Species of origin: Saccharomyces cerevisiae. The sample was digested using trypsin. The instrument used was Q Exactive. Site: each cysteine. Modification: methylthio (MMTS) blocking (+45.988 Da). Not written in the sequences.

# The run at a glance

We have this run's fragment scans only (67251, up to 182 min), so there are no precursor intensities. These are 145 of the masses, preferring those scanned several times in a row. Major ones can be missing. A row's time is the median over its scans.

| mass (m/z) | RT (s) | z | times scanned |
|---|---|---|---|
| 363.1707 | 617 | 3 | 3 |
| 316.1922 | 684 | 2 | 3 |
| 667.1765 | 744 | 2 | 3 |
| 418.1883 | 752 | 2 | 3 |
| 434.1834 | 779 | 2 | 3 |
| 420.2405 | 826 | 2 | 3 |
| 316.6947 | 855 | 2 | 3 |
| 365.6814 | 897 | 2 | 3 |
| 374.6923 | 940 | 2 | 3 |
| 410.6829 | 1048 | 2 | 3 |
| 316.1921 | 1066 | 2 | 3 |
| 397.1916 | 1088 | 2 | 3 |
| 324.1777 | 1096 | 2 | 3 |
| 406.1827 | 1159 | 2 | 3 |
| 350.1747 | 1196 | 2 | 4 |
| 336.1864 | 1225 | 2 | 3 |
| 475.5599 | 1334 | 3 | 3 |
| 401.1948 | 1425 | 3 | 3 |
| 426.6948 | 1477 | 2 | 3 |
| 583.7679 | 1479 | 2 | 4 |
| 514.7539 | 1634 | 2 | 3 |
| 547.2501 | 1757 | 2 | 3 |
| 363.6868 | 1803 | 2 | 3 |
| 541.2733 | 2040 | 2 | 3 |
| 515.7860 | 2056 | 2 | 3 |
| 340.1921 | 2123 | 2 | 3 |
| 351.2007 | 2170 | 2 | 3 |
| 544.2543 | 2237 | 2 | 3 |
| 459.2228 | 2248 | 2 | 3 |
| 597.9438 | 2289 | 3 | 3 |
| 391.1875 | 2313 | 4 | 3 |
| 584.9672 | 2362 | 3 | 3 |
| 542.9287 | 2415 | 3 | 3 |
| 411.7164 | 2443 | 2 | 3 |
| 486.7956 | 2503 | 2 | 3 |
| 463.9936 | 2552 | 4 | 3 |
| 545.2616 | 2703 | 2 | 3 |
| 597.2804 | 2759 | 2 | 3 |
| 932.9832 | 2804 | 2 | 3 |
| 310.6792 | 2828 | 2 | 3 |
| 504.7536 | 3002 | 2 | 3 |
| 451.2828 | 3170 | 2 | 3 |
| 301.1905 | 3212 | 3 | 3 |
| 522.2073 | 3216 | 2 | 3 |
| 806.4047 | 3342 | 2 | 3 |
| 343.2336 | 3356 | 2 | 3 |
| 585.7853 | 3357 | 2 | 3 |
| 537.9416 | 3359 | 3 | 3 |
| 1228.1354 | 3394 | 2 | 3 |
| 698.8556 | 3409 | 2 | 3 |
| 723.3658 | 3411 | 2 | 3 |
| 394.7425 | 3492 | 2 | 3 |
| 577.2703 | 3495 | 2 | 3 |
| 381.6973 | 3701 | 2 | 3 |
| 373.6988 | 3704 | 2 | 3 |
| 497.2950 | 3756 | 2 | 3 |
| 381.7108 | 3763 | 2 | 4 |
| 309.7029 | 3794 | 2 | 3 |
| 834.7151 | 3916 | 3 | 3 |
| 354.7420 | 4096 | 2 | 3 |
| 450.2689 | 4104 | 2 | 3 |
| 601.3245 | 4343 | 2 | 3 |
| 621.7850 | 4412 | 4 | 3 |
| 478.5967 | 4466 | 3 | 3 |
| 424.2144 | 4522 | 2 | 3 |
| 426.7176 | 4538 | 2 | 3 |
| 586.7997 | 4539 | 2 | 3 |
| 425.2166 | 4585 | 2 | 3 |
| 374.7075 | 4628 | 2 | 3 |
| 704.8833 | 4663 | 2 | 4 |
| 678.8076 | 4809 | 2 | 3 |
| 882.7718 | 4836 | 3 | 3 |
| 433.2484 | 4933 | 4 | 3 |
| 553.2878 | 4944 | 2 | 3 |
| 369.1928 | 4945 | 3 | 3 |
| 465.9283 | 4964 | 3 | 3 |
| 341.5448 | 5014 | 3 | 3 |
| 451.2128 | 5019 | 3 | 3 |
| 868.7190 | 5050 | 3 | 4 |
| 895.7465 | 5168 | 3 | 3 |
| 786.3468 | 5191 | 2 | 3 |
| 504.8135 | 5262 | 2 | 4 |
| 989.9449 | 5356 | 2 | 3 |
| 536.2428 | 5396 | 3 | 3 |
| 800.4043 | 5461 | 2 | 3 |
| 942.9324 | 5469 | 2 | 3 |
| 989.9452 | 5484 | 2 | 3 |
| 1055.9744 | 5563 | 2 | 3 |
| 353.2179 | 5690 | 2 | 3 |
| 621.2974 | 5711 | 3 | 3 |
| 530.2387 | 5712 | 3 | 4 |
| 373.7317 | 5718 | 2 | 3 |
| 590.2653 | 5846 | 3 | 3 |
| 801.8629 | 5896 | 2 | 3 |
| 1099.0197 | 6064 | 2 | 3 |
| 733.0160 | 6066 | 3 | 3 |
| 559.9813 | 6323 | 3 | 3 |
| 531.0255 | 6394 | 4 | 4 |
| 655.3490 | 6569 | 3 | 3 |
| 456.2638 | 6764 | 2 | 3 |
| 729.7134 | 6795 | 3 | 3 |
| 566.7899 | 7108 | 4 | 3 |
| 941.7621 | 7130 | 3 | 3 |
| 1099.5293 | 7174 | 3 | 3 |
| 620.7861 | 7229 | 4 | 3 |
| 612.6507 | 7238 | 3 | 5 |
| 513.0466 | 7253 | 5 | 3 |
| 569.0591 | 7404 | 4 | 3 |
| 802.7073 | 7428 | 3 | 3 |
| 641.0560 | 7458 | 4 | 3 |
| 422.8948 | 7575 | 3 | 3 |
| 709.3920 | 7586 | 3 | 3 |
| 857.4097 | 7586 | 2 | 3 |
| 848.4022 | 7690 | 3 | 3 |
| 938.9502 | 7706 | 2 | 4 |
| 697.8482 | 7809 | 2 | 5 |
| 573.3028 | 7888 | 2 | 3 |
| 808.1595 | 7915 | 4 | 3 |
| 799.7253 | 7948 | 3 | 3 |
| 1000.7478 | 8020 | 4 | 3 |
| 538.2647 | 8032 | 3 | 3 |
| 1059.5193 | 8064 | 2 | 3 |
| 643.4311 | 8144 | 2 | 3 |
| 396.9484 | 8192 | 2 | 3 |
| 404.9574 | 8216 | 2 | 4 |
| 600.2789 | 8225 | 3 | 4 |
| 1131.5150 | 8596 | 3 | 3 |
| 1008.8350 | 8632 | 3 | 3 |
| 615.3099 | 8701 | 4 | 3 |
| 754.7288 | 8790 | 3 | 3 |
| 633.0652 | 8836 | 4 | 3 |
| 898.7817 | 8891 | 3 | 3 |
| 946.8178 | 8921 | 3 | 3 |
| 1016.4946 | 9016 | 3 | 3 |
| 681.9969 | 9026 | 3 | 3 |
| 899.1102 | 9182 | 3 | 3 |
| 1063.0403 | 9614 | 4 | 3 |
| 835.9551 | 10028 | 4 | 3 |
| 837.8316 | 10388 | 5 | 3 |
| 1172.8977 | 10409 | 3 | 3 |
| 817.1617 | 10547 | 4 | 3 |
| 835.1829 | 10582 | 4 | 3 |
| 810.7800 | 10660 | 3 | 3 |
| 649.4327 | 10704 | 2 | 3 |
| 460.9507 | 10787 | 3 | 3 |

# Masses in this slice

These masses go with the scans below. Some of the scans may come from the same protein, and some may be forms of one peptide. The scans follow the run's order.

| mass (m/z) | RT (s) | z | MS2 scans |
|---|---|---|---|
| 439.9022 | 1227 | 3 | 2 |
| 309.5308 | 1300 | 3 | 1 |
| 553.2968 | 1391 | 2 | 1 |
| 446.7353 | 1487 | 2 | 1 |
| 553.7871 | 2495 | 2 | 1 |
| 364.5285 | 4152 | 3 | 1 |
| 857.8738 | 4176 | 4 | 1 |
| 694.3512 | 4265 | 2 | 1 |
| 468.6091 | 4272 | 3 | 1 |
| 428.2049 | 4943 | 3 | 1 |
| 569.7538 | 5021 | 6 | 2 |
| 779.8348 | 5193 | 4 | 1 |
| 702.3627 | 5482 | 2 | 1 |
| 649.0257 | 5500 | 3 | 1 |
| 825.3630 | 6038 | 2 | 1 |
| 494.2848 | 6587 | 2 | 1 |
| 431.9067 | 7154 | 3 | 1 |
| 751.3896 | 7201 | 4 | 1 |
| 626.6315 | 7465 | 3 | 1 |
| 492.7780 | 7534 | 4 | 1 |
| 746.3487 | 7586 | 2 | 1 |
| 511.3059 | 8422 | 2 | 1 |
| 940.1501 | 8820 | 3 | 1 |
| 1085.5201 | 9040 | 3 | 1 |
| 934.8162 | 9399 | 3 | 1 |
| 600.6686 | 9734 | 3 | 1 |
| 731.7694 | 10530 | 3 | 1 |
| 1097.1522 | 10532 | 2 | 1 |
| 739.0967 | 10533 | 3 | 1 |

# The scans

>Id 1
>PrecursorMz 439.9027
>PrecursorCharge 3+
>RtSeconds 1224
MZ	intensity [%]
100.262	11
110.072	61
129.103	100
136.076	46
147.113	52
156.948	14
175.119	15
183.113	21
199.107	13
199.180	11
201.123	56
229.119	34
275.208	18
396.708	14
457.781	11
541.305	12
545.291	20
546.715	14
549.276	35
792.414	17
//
Candidate sequences:
1. IDPTVHNHEKK (prob. 0.99)
From: TEL2-interacting protein 1 (TTI1, P36097)
Fragment assignments: imm H 110.072, y1-H2O+ 129.103, y1+ 147.113, int. PT 199.107, a2+ 201.123, b2+ 229.119, y2+ 275.208, y6++ 396.708, y4+ 541.305, y9++ 545.291, int. PTVHN 549.276, y6+ 792.414

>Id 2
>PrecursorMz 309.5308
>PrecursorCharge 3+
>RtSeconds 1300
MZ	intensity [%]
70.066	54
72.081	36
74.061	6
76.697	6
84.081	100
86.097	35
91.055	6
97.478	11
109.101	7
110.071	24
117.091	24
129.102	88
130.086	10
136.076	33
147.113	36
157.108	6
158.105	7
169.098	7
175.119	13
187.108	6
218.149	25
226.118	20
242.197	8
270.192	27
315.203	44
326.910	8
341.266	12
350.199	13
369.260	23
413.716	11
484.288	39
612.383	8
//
Candidate sequences:
1. RLVDKPAK (prob. 0.99)
From: Reduced viability upon starvation protein 161 (RVS161, P25343)
Fragment assignments: imm P 70.066, imm V 72.081, y1++ 74.061, imm K-NH3 84.081, imm L/I 86.097, y1-H2O+ 129.102, y1-NH3+ 130.086, y1+ 147.113, y3++ 158.105, int. PA 169.098, y2+ 218.149, a2+ 242.197, b2+ 270.192, y3+ 315.203, a3+ 341.266, b3+ 369.260, b4+ 484.288, b5+ 612.383

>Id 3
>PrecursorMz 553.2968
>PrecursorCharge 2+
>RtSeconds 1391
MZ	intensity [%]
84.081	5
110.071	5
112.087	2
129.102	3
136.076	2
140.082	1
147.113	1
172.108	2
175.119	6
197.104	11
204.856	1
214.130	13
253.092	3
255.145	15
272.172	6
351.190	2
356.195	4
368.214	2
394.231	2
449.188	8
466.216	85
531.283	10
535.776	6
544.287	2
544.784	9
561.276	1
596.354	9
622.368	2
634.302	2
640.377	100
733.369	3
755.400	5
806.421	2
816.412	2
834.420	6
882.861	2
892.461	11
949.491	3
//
Candidate sequences:
1. GRHDPAVTPR (prob. 0.99)
From: Chorismate synthase ARO2 (ARO2, P28777)
Fragment assignments: imm H 110.071, imm R-NH3 112.087, y1+ 175.119, b2-NH3+ 197.104, b2+ 214.130, int. HD 253.092, y2-NH3+ 255.145, y2+ 272.172, b3+ 351.190, y3-NH3+ 356.195, b4-NH3+ 449.188, b4+ 466.216, p-H2O++ 544.287, p-NH3++ 544.784, y6-H2O+ 622.368, b6+ 634.302, y6+ 640.377, b7+ 733.369, y7+ 755.400, a8+ 806.421, b8-H2O+ 816.412, b8+ 834.420, y8+ 892.461

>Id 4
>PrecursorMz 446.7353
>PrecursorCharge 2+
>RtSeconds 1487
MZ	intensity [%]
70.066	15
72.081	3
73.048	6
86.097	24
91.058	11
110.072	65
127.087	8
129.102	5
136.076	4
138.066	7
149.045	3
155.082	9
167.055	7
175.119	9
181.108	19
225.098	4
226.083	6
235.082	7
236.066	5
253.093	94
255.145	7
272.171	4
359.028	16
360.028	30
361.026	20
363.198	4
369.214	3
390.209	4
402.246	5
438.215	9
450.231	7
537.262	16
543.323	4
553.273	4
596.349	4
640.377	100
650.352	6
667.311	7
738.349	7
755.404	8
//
Against scan 3, this peptide measures about 213.12 Da lighter. Recurring here: that scan's y1+, y2+, y6+ and y7+. Moved by the same mass: that scan's b4+ to 253.093 (b2+ here).
Candidate sequences:
1. HDPAVTPR (prob. 0.99)
From: Chorismate synthase ARO2 (ARO2, P28777)
Fragment assignments: imm P 70.066, imm V 72.081, imm H 110.072, y1+ 175.119, a2+ 225.098, b2-H2O+ 235.082, b2+ 253.093, y2-NH3+ 255.145, y2+ 272.171, int. PAVT 369.214, y5+ 543.323, y6+ 640.377, y7+ 755.404

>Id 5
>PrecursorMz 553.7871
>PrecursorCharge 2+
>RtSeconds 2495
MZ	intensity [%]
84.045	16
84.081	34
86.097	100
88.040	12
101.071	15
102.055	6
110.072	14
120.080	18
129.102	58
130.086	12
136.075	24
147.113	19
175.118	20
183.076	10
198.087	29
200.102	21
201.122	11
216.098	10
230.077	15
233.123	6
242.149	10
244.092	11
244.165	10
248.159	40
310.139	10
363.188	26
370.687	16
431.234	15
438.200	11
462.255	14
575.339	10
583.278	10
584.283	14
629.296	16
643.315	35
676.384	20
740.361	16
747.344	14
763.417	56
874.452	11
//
Candidate sequences:
1. GSAQSTLVDTK (prob. 0.99)
From: Flippase kinase 1 (FPK1, P53739)
Fragment assignments: imm Q-NH3 84.045, imm K-NH3 84.081, imm L/I 86.097, imm D 88.040, imm Q 101.071, y1-H2O+ 129.102, y1-NH3+ 130.086, y1+ 147.113, b3-H2O+ 198.087, int. AQ 200.102, b3+ 216.098, y2+ 248.159, y3+ 363.188, y4+ 462.255, y5+ 575.339, y6+ 676.384, y7+ 763.417, y8-NH3+ 874.452

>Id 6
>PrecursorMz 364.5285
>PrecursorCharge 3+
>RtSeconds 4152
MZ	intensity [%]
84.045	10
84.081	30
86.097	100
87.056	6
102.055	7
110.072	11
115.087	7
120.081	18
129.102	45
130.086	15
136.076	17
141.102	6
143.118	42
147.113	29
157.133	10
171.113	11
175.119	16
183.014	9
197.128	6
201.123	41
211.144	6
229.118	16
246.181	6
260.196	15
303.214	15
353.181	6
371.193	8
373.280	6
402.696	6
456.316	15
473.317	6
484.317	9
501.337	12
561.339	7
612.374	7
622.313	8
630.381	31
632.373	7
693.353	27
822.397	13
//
Candidate sequences:
1. AVVEACGLKR (prob. 0.99)
From: ATP-dependent bile acid permease (YBT1, P32386)
Fragment assignments: imm E-H2O 84.045, imm K-NH3 84.081, imm L/I 86.097, imm E 102.055, a2+ 143.118, b2+ 171.113, y1+ 175.119, y2+ 303.214, y7-H2O++ 402.696, y4+ 473.317, y5+ 622.313, y6+ 693.353, y7+ 822.397

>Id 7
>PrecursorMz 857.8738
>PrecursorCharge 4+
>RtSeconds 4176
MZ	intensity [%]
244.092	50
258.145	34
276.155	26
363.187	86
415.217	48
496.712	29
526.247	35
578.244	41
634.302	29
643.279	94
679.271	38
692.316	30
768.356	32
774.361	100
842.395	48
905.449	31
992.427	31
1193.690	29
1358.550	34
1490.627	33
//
Candidate sequences:
1. NEDQRPHDYSDM(ox)DKFPRPSHADFTYSEK (prob. 0.90)
From: Chorismate synthase ARO2 (ARO2, P28777)
Fragment assignments: b2+ 244.092, y2-H2O+ 258.145, y2+ 276.155, y3+ 363.187, b8++ 496.712, y4+ 526.247, b9++ 578.244, b5+ 643.279, b11++ 679.271, y6+ 774.361, y15++ 905.449

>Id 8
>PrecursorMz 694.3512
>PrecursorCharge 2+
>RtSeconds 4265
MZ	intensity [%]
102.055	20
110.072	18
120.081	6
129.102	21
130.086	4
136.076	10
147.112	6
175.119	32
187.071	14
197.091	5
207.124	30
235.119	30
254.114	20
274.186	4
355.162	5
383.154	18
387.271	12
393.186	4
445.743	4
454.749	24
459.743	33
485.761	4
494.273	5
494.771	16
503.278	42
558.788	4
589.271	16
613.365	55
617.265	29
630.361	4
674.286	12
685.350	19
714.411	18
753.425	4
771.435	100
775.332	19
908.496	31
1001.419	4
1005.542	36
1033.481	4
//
Candidate sequences:
1. VN(-nh3)GEPHGTPEIVR (prob. 0.75)
2. none of these (prob. 0.25)
From: ATP-dependent bile acid permease (YBT1, P32386), if the peptide is right
Fragment assignments: imm E 102.055, imm H 110.072, y1+ 175.119, int. GE 187.071, b2+ 197.091, int. PH-CO 207.124, int. PH 235.119, b3+ 254.114, y2+ 274.186, a4+ 355.162, b4+ 383.154, y3+ 387.271, int. PHGT 393.186, y8-H2O++ 445.743, y8++ 454.749, y9-H2O++ 494.273, y9++ 503.278, y10-H2O++ 558.788, a6+ 589.271, y5+ 613.365, b6+ 617.265, b7+ 674.286, p-H2O++ 685.350, y6+ 714.411, y7-H2O+ 753.425, y7+ 771.435, b8+ 775.332, y8+ 908.496, b10+ 1001.419, y9+ 1005.542

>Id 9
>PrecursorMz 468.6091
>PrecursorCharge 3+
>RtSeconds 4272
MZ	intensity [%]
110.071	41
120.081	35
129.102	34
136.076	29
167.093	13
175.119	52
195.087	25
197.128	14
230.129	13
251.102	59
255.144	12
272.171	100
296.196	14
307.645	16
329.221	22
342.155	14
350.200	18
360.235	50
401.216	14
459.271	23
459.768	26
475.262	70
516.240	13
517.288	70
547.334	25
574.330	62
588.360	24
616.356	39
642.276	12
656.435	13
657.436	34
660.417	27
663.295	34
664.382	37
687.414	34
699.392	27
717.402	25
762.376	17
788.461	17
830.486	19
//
Candidate sequences:
1. RFVNVTLVN(deam)GKR (prob. 0.99)
From: Small ribosomal subunit protein eS30A (RPS30A, P0CX33)
Fragment assignments: imm F 120.081, y1+ 175.119, b6-H2O++ 350.200, y3+ 360.235, y4+ 475.262, b4+ 517.288, y5+ 574.330, a5+ 588.360, b5+ 616.356, y6+ 687.414, b6-H2O+ 699.392, b6+ 717.402, y7+ 788.461, b7+ 830.486

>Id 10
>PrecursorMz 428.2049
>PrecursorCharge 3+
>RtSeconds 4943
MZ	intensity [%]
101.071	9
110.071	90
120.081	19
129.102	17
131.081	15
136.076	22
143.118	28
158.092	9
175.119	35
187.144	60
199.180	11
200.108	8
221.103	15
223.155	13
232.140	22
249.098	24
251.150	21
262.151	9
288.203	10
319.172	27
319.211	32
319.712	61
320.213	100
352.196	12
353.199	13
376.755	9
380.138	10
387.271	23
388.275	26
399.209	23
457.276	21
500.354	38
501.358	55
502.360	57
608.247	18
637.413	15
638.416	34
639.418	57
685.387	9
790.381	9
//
Candidate sequences:
1. (pyro)-QHMIDYLHSR (prob. 0.99)
From: CTP synthase 2 (URA8, P38627)
Fragment assignments: imm Q 101.071, imm H 110.071, imm Y 136.076, y1-NH3+ 158.092, y1+ 175.119, y3++ 200.108, a2+ 221.103, b2+ 249.098, y2+ 262.151, b3+ 380.138, y3+ 399.209, b5+ 608.247, y6+ 790.381

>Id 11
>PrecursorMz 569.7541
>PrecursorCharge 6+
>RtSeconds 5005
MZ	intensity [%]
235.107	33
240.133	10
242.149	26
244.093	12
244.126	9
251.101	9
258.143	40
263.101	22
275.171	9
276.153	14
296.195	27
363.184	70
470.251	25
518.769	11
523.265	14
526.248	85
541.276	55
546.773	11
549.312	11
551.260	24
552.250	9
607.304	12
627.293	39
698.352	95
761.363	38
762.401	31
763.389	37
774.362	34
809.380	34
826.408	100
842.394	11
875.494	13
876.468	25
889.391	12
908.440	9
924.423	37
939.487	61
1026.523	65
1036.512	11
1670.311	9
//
Candidate sequences:
1. NEDQRPHDYSDMDKFPRPSHADFTYSEK selected as M+1 (prob. 0.85)
2. none of these (prob. 0.15)
From: Chorismate synthase ARO2 (ARO2, P28777)
Fragment assignments: b2+ 244.093, y2-H2O+ 258.143, y2+ 276.153, y3+ 363.184, y4+ 526.248, y5+ 627.293, y6+ 774.362, y7+ 889.391

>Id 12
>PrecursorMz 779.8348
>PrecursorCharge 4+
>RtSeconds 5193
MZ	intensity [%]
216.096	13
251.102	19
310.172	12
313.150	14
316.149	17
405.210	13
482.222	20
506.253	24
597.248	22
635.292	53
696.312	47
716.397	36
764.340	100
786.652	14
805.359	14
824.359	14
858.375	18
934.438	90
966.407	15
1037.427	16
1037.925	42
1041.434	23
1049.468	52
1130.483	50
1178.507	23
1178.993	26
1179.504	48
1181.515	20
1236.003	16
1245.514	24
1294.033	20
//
Candidate sequences:
1. TTQSIDNPWENDRDHEEDGIEETTER (prob. 0.90)
From: Probable lipase MIL1 (MIL1, P43564)
Fragment assignments: int. QS 216.096, b3-H2O+ 313.150, int. SID 316.149, y3+ 405.210, y4+ 506.253, y5+ 635.292, y6+ 764.340, y20+++ 824.359, y14++ 858.375, y8+ 934.438, y17++ 1037.427, y9+ 1049.468, y18++ 1130.483, y10+ 1178.507, y19++ 1178.993, y19++ iso1 1179.504, y20++ 1236.003

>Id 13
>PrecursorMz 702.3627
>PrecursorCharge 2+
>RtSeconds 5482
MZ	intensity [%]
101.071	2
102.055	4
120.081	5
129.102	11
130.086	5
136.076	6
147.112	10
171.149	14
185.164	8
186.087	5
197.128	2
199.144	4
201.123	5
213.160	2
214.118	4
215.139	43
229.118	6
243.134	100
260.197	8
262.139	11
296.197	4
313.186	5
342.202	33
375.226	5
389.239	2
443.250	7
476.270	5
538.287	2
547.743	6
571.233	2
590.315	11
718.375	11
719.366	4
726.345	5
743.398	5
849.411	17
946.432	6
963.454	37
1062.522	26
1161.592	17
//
Candidate sequences:
1. LEVVNMQNTIDK (prob. 0.99)
From: Peroxisomal membrane protein PEX14 (PEX14, P53112)
Fragment assignments: imm Q 101.071, imm E 102.055, y1-H2O+ 129.102, y1-NH3+ 130.086, y1+ 147.112, int. VV-CO 171.149, int. VV 199.144, int. EV-CO 201.123, int. VN 214.118, a2+ 215.139, int. EV 229.118, b2+ 243.134, y2+ 262.139, int. VVN 313.186, b3+ 342.202, y3+ 375.226, y4+ 476.270, b5-NH3+ 538.287, y5+ 590.315, y6+ 718.375, y7+ 849.411, y8-NH3+ 946.432, y8+ 963.454, y9+ 1062.522, y10+ 1161.592

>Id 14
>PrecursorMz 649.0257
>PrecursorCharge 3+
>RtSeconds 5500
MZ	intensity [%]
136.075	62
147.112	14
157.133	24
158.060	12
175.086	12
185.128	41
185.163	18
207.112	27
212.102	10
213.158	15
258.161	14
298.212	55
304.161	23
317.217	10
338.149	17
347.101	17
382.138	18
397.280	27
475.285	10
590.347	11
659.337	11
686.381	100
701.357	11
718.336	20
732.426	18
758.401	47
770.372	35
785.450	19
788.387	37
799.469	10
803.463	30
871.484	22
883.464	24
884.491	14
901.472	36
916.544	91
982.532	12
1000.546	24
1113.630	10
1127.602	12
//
Candidate sequences:
1. STGGKVEVISSTLPNTGIGK (prob. 0.90)
From: SED5-binding protein 2 (SFB2, P53953)
Fragment assignments: y1+ 147.112, b5-H2O++ 207.112, y3+ 317.217, y5+ 475.285, b7+ 659.337, y7+ 686.381, b8+ 758.401, y8+ 799.469, b9+ 871.484

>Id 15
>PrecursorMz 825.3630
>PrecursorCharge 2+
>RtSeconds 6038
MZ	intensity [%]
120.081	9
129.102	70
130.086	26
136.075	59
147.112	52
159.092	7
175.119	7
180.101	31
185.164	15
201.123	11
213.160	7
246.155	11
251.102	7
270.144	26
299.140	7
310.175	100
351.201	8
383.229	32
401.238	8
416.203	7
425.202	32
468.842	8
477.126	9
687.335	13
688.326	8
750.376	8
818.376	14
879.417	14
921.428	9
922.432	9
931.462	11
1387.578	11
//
Candidate sequences: no reliable match

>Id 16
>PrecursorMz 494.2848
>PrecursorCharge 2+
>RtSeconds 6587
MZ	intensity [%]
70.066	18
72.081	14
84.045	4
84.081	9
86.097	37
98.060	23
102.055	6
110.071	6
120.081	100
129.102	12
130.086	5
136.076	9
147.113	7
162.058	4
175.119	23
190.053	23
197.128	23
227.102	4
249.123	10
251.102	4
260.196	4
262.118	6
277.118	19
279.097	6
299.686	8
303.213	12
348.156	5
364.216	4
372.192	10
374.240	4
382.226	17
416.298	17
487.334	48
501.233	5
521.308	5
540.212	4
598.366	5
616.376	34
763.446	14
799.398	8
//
Candidate sequences:
1. (pyro)-QIFEALKR (prob. 0.99)
From: ATP-dependent bile acid permease (YBT1, P32386)
Fragment assignments: a1+ 84.045, imm K-NH3 84.081, imm L/I 86.097, imm E 102.055, imm F 120.081, y1+ 175.119, a2+ 197.128, int. FE-CO 249.123, int. FE 277.118, y5-H2O++ 299.686, y2+ 303.213, int. FEA 348.156, b3+ 372.192, y6++ 382.226, y3+ 416.298, y4+ 487.334, b4+ 501.233, y5-H2O+ 598.366, y5+ 616.376, y6+ 763.446

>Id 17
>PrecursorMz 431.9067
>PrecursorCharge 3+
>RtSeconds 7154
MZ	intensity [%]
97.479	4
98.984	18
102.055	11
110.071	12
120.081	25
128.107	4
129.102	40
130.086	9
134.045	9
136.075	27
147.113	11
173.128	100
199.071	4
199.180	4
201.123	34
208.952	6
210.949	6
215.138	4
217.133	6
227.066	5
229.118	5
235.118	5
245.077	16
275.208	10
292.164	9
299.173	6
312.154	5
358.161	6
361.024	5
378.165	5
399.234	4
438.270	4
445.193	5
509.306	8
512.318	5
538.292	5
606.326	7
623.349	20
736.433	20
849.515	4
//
Candidate sequences:
1. SLEDILNAYKK (prob. 0.99)
From: SED5-binding protein 2 (SFB2, P53953)
Fragment assignments: imm E 102.055, y1-H2O+ 129.102, y1-NH3+ 130.086, imm Y 136.075, y1+ 147.113, a2+ 173.128, b2+ 201.123, int. ED-H2O 227.066, int. DI 229.118, int. ED 245.077, y2+ 275.208, int. YK 292.164, int. LNA 299.173, b3-H2O+ 312.154, int. LED 358.161, y3+ 438.270, b4+ 445.193, y4+ 509.306, y9-H2O++ 538.292, y5-NH3+ 606.326, y5+ 623.349, y6+ 736.433, y7+ 849.515

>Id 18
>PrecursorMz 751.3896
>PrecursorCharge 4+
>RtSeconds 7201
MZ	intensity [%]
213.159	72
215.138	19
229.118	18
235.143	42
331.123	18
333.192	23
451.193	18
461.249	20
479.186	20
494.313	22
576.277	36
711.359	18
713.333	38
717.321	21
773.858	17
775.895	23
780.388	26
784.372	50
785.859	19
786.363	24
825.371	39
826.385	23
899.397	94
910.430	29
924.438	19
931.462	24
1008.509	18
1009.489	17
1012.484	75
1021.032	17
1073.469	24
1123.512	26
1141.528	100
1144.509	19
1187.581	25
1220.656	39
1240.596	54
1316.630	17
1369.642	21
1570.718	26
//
Candidate sequences:
1. LVGQESIHKIDIVSNEVEIDAHDQWK (prob. 0.99)
From: Polyol phosphate phosphatase PYP1 (PYP1, P53981)
Fragment assignments: b2+ 213.159, int. ID 229.118, int. SNE 331.123, y2+ 333.192, y3+ 461.249, y4+ 576.277, y5+ 713.333, y6+ 784.372, y13++ 785.859, y13++ iso1 786.363, y14-H2O++ 826.385, y7+ 899.397, y8+ 1012.484, y9-H2O+ 1123.512, y9+ 1141.528, b11+ 1220.656, y10+ 1240.596, y11+ 1369.642, y13+ 1570.718

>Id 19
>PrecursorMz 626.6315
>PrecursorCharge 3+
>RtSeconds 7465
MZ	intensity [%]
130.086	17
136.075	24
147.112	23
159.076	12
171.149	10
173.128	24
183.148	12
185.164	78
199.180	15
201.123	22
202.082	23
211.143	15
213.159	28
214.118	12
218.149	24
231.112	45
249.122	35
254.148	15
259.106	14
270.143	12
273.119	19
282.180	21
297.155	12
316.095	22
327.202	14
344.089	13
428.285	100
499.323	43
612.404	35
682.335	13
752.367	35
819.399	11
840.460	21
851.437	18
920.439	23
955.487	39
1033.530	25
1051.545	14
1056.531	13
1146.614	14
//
Candidate sequences: no confident match

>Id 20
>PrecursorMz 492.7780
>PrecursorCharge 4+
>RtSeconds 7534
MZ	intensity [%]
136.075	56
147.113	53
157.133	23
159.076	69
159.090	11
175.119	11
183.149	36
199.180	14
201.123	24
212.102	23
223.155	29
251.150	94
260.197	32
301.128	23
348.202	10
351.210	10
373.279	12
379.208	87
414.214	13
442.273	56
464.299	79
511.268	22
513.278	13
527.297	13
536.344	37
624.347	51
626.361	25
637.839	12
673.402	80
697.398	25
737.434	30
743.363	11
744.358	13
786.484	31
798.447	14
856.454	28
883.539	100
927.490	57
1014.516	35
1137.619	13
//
Candidate sequences:
1. ASALNRLETEPLHYLIK (prob. 0.99)
From: SED5-binding protein 2 (SFB2, P53953)
Fragment assignments: imm Y 136.075, y1+ 147.113, b2+ 159.076, b3-H2O+ 212.102, y2+ 260.197, int. PLH 348.202, y3+ 373.279, int. LHY 414.214, y7++ 442.273, int. PLHY 511.268, int. NRLE 513.278, int. LHYL 527.297, y4+ 536.344, int. PLHYL 624.347, y5+ 673.402, int. PLHYLI 737.434, y6+ 786.484, y7+ 883.539

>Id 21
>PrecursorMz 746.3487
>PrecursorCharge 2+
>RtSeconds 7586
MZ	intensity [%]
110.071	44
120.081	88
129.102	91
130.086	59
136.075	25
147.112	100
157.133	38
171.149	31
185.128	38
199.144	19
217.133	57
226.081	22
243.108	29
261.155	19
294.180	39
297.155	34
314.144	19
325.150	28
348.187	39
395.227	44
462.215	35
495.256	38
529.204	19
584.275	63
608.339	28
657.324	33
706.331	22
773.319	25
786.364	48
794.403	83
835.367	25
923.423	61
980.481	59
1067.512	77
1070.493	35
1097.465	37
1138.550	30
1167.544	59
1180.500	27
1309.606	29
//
Candidate sequences:
1. (pyro)-QNVPFHEFDTFK (prob. 0.99)
From: Polyol phosphate phosphatase PYP1 (PYP1, P53981)
Fragment assignments: imm H 110.071, imm F 120.081, y1-H2O+ 129.102, y1-NH3+ 130.086, y1+ 147.112, b2+ 226.081, y2+ 294.180, a3+ 297.155, b3+ 325.150, y3+ 395.227, y7++ 462.215, int. HEFD 529.204, y9++ 584.275, y5+ 657.324, b6+ 706.331, int. PFHEFD 773.319, y6+ 786.364, b7+ 835.367, y7+ 923.423, y8+ 1070.493, b9+ 1097.465, y9+ 1167.544, b10-H2O+ 1180.500

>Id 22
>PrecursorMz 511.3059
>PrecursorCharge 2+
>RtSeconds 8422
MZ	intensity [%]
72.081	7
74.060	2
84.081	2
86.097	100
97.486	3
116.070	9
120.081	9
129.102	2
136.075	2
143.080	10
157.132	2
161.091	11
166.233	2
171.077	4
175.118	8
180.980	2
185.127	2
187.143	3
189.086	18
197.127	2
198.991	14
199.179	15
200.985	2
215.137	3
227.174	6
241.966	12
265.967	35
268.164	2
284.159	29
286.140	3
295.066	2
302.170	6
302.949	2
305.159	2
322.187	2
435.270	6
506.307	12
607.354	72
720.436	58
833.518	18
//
Candidate sequences:
1. STIITALFR (prob. 0.99)
From: ATP-dependent bile acid permease (YBT1, P32386) (or a close relative)
Fragment assignments: imm T 74.060, imm L/I 86.097, imm F 120.081, int. AL-CO 157.132, a2+ 161.091, b2-H2O+ 171.077, y1+ 175.118, int. AL 185.127, int. TI-CO 187.143, b2+ 189.086, int. TI-H2O 197.127, int. II-CO 199.179, int. TI 215.137, int. II 227.174, b3-H2O+ 284.159, b3+ 302.170, y2-NH3+ 305.159, y2+ 322.187, y3+ 435.270, y4+ 506.307, y5+ 607.354, y6+ 720.436, y7+ 833.518

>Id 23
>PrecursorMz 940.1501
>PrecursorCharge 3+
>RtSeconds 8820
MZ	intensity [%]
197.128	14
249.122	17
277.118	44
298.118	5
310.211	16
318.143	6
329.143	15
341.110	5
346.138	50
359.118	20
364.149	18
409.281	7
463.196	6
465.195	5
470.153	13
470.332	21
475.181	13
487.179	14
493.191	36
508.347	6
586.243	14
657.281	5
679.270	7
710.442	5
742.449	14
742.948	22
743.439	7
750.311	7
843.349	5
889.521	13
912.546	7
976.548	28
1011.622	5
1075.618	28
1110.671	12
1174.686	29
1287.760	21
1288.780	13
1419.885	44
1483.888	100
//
Candidate sequences:
1. DTFEWAQENDVPVIVVSSGM(ox)KPIIK (prob. 0.90)
From: Polyol phosphate phosphatase PYP1 (PYP1, P53981)
Fragment assignments: int. VP 197.128, int. TF 249.122, int. FE 277.118, int. PVI 310.211, int. AQE 329.143, int. END-H2O 341.110, b3-H2O+ 346.138, int. END 359.118, b3+ 364.149, int. VPVI 409.281, int. FEW 463.196, a4+ 465.195, y4+ 470.332, b4-H2O+ 475.181, int. QEND 487.179, b4+ 493.191, int. PVIVV 508.347, b5+ 679.270, y14++ 742.449, y14++ iso1 742.948, b6+ 750.311, y8+ 889.521, y9-CH4SO+ 912.546, y9+ 976.548, y10-CH4SO+ 1011.622, y10+ 1075.618, y11+ 1174.686, y12+ 1287.760, y14-CH4SO+ 1419.885, y14+ 1483.888

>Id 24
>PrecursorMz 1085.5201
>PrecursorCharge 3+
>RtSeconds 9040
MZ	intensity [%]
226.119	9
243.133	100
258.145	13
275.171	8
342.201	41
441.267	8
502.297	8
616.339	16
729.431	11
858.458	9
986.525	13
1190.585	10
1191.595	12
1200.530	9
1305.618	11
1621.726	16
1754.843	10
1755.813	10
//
Candidate sequences:
1. LEVVNMQNTIDKFVSDNDGM(ox)QELNNIQK selected as M+2 (prob. 0.40)
2. LEVVNMQN(deam)TIDKFVSDNDGM(ox)QELNNIQK selected as M+1 (prob. 0.20)
3. LEVVN(deam)MQNTIDKFVSDNDGM(ox)QELNNIQK selected as M+1 (prob. 0.20)
4. LEVVNMQ(deam)NTIDKFVSDNDGM(ox)QELNNIQK selected as M+1 (prob. 0.05)
5. none of these (prob. 0.15)
Either deamidation, or the instrument picked a heavier isotope.
From: Peroxisomal membrane protein PEX14 (PEX14, P53112)
Fragment assignments, assuming the first: b2+ 243.133, y2-NH3+ 258.145, y2+ 275.171, b3+ 342.201, b4+ 441.267, y4+ 502.297, y5+ 616.339, y6+ 729.431, y7+ 858.458, y8+ 986.525, y10+ 1190.585, y10+ iso1 1191.595, y11+ 1305.618, y14+ 1621.726

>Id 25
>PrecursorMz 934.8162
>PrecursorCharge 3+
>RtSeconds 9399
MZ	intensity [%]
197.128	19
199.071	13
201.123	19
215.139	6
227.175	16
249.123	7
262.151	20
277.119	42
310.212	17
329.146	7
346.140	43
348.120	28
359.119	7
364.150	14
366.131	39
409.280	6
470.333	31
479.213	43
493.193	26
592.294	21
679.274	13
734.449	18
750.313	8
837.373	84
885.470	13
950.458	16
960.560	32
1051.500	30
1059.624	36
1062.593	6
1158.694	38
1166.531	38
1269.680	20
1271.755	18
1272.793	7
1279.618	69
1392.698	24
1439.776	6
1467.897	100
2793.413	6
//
Compared with scan 23, this peptide measures about 16.00 Da lighter. The peaks in common include scan 23's b3+, b4+, b5+, b6+ and y4+. Moved by the same mass, divided by the ion's charge: scan 23's y9+ to 960.560, y10+ to 1059.624, y11+ to 1158.694, y14+ to 1467.897, y14++ to 734.449.
Candidate sequences:
1. DTFEWAQENDVPVIVVSSGMKPIIK (prob. 0.90)
From: Polyol phosphate phosphatase PYP1 (PYP1, P53981)
Fragment assignments: b2-H2O+ 199.071, int. PVI 310.212, int. AQE 329.146, b3-H2O+ 346.140, int. END 359.119, b3+ 364.150, int. VPVI 409.280, y4+ 470.333, b4+ 493.193, b5+ 679.274, y14++ 734.449, b6+ 750.313, y9+ 960.560, y10+ 1059.624, y20++ 1062.593, y11+ 1158.694, y14+ 1467.897

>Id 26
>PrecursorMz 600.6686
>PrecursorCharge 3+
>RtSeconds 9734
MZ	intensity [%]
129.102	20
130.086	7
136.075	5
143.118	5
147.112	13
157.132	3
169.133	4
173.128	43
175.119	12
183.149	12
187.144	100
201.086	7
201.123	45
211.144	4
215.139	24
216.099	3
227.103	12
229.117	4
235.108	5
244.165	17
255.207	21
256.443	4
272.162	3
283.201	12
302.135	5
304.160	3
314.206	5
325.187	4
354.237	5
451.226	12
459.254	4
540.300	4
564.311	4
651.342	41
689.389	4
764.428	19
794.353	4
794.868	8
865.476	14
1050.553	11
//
Candidate sequences:
1. TVLPEPINATISLFER (prob. 0.99)
From: SED5-binding protein 2 (SFB2, P53953)
Fragment assignments: a2+ 173.128, y1+ 175.119, b2+ 201.123, y2+ 304.160, b3+ 314.206, int. PIN 325.187, y3+ 451.226, b5+ 540.300, y4+ 564.311, y5+ 651.342, y6+ 764.428, y7+ 865.476, y9+ 1050.553

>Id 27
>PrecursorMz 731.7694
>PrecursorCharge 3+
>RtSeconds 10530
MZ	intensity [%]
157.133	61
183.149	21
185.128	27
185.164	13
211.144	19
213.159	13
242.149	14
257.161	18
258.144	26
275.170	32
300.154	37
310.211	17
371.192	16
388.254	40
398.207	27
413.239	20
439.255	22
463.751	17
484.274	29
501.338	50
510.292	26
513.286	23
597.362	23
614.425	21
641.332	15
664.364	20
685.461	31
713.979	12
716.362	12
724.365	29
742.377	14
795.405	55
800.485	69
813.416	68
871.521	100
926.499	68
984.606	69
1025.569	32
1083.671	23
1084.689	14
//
Candidate sequences:
1. AIPIVEAMTALVLADALLIQK (prob. 0.99)
From: Chorismate synthase ARO2 (ARO2, P28777)
Fragment assignments: a2+ 157.133, int. IP-CO 183.149, b2+ 185.128, int. IV-CO 185.164, int. IP 211.144, int. IV 213.159, int. IQ 242.149, y2-H2O+ 257.161, y2-NH3+ 258.144, y2+ 275.170, int. VEA 300.154, int. PIV 310.211, int. LADA 371.192, y3+ 388.254, int. IVEA 413.239, int. PIVE 439.255, y4+ 501.338, int. PIVEA 510.292, y5+ 614.425, int. PIVEAM 641.332, y6+ 685.461, y7+ 800.485, y8+ 871.521, b9+ 926.499, y9+ 984.606, y10+ 1083.671

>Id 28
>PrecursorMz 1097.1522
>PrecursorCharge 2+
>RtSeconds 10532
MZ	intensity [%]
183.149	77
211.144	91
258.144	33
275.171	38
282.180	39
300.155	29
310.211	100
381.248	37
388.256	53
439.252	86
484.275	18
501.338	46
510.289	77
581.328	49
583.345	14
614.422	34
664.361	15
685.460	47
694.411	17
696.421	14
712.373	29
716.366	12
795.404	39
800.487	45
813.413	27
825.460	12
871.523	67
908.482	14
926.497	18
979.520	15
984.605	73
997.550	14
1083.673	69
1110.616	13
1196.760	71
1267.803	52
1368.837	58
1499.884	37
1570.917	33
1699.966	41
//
Same neutral mass as scan 27, in a different charge state and at about the same time. Shared peaks include scan 27's y3+, y4+, y5+, y6+, y7+, y8+, y9+ and y10+.
Candidate sequences:
1. AIPIVEAMTALVLADALLIQK (prob. 0.98)
From: Chorismate synthase ARO2 (ARO2, P28777)
Fragment assignments: int. IP-CO 183.149, int. IP 211.144, y2-NH3+ 258.144, y2+ 275.171, b3+ 282.180, int. VEA 300.155, int. PIV 310.211, y3+ 388.256, int. PIVE 439.252, y4+ 501.338, int. PIVEA 510.289, y5+ 614.422, y6+ 685.460, b7+ 694.411, y7+ 800.487, b8+ 825.460, y8+ 871.523, b9-H2O+ 908.482, b9+ 926.497, b10-H2O+ 979.520, y9+ 984.605, y10+ 1083.673, b11+ 1110.616, y11+ 1196.760, y12+ 1267.803, y13+ 1368.837, y14+ 1499.884, y15+ 1570.917, y16+ 1699.966

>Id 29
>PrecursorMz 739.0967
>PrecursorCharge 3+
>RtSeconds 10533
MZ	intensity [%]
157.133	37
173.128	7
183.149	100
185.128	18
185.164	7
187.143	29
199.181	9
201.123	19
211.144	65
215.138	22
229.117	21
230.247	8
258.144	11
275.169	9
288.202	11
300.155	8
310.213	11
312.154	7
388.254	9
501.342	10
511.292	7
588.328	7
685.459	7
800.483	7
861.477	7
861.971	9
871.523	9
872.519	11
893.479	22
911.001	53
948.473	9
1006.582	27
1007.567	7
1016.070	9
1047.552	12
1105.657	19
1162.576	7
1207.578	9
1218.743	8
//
Candidate sequences: unknown

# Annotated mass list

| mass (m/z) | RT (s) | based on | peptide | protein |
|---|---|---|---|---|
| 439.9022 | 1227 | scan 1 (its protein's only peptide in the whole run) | IDPTVHNHEKK | TTI1 (rests on one peptide) |
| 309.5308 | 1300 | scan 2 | RLVDKPAK | RVS161 |
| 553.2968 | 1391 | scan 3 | GRHDPAVTPR | ARO2 |
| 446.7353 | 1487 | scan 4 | HDPAVTPR | ARO2 |
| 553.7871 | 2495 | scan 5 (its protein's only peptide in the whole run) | GSAQSTLVDTK | FPK1 (rests on one peptide) |
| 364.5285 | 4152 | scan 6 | AVVEACGLKR | YBT1 |
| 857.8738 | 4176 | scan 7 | NEDQRPHDYSDM(ox)DKFPRPSHADFTYSEK | ARO2 |
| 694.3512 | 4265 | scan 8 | VN(-nh3)GEPHGTPEIVR (uncertain) | YBT1, if the peptide is right |
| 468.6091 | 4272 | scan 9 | RFVNVTLVN(deam)GKR | RPS30A |
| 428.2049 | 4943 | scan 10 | (pyro)-QHMIDYLHSR | URA8 |
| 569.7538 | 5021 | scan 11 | NEDQRPHDYSDMDKFPRPSHADFTYSEK selected as M+1 | ARO2 |
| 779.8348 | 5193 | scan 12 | TTQSIDNPWENDRDHEEDGIEETTER | MIL1 |
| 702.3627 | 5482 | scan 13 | LEVVNMQNTIDK | PEX14 |
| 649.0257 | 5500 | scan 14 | STGGKVEVISSTLPNTGIGK | SFB2 |
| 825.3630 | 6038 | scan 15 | not assigned | - |
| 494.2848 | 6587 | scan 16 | (pyro)-QIFEALKR | YBT1 |
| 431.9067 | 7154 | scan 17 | SLEDILNAYKK | SFB2 |
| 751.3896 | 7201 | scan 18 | LVGQESIHKIDIVSNEVEIDAHDQWK | PYP1 |
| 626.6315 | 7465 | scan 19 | not assigned | - |
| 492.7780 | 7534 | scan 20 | ASALNRLETEPLHYLIK | SFB2 |
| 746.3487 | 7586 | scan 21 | (pyro)-QNVPFHEFDTFK | PYP1 |
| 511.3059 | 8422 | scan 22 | STIITALFR | YBT1 (or a close relative) |
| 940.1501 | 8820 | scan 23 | DTFEWAQENDVPVIVVSSGM(ox)KPIIK | PYP1 |
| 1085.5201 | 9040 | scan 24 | LEVVNMQNTIDKFVSDNDGM(ox)QELNNIQK selected as M+2 (uncertain) | PEX14 |
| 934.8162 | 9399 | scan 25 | DTFEWAQENDVPVIVVSSGMKPIIK | PYP1 |
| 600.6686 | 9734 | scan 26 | TVLPEPINATISLFER | SFB2 |
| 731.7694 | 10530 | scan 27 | AIPIVEAMTALVLADALLIQK | ARO2 |
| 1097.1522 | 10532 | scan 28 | AIPIVEAMTALVLADALLIQK | ARO2 |
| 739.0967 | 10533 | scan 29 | not assigned | - |

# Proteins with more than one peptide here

- Scans 3, 4, 7, 11, 27 and 28: 4 peptides of Chorismate synthase ARO2 (ARO2, P28777). These scans cover residues 85-112 and 336-366 of its 376 residues.
- Scans 6, 16 and 22: 3 peptides of ATP-dependent bile acid permease (YBT1, P32386). These scans cover residues 806-815, 1422-1430 and 1486-1493 of its 1661 residues. 1 of the peptides could also come from a close relative. Scan 8 may belong here too.
- Scans 13 and 24: 2 peptides of Peroxisomal membrane protein PEX14 (PEX14, P53112). These scans cover residues 200-227 of its 341 residues.
- Scans 14, 17, 20 and 26: 4 peptides of SED5-binding protein 2 (SFB2, P53953). These scans cover residues 393-412, 634-644, 690-706 and 731-746 of its 876 residues.
- Scans 18, 21, 23 and 25: 3 peptides of Polyol phosphate phosphatase PYP1 (PYP1, P53981). These scans cover residues 82-106, 112-137 and 208-219 of its 241 residues.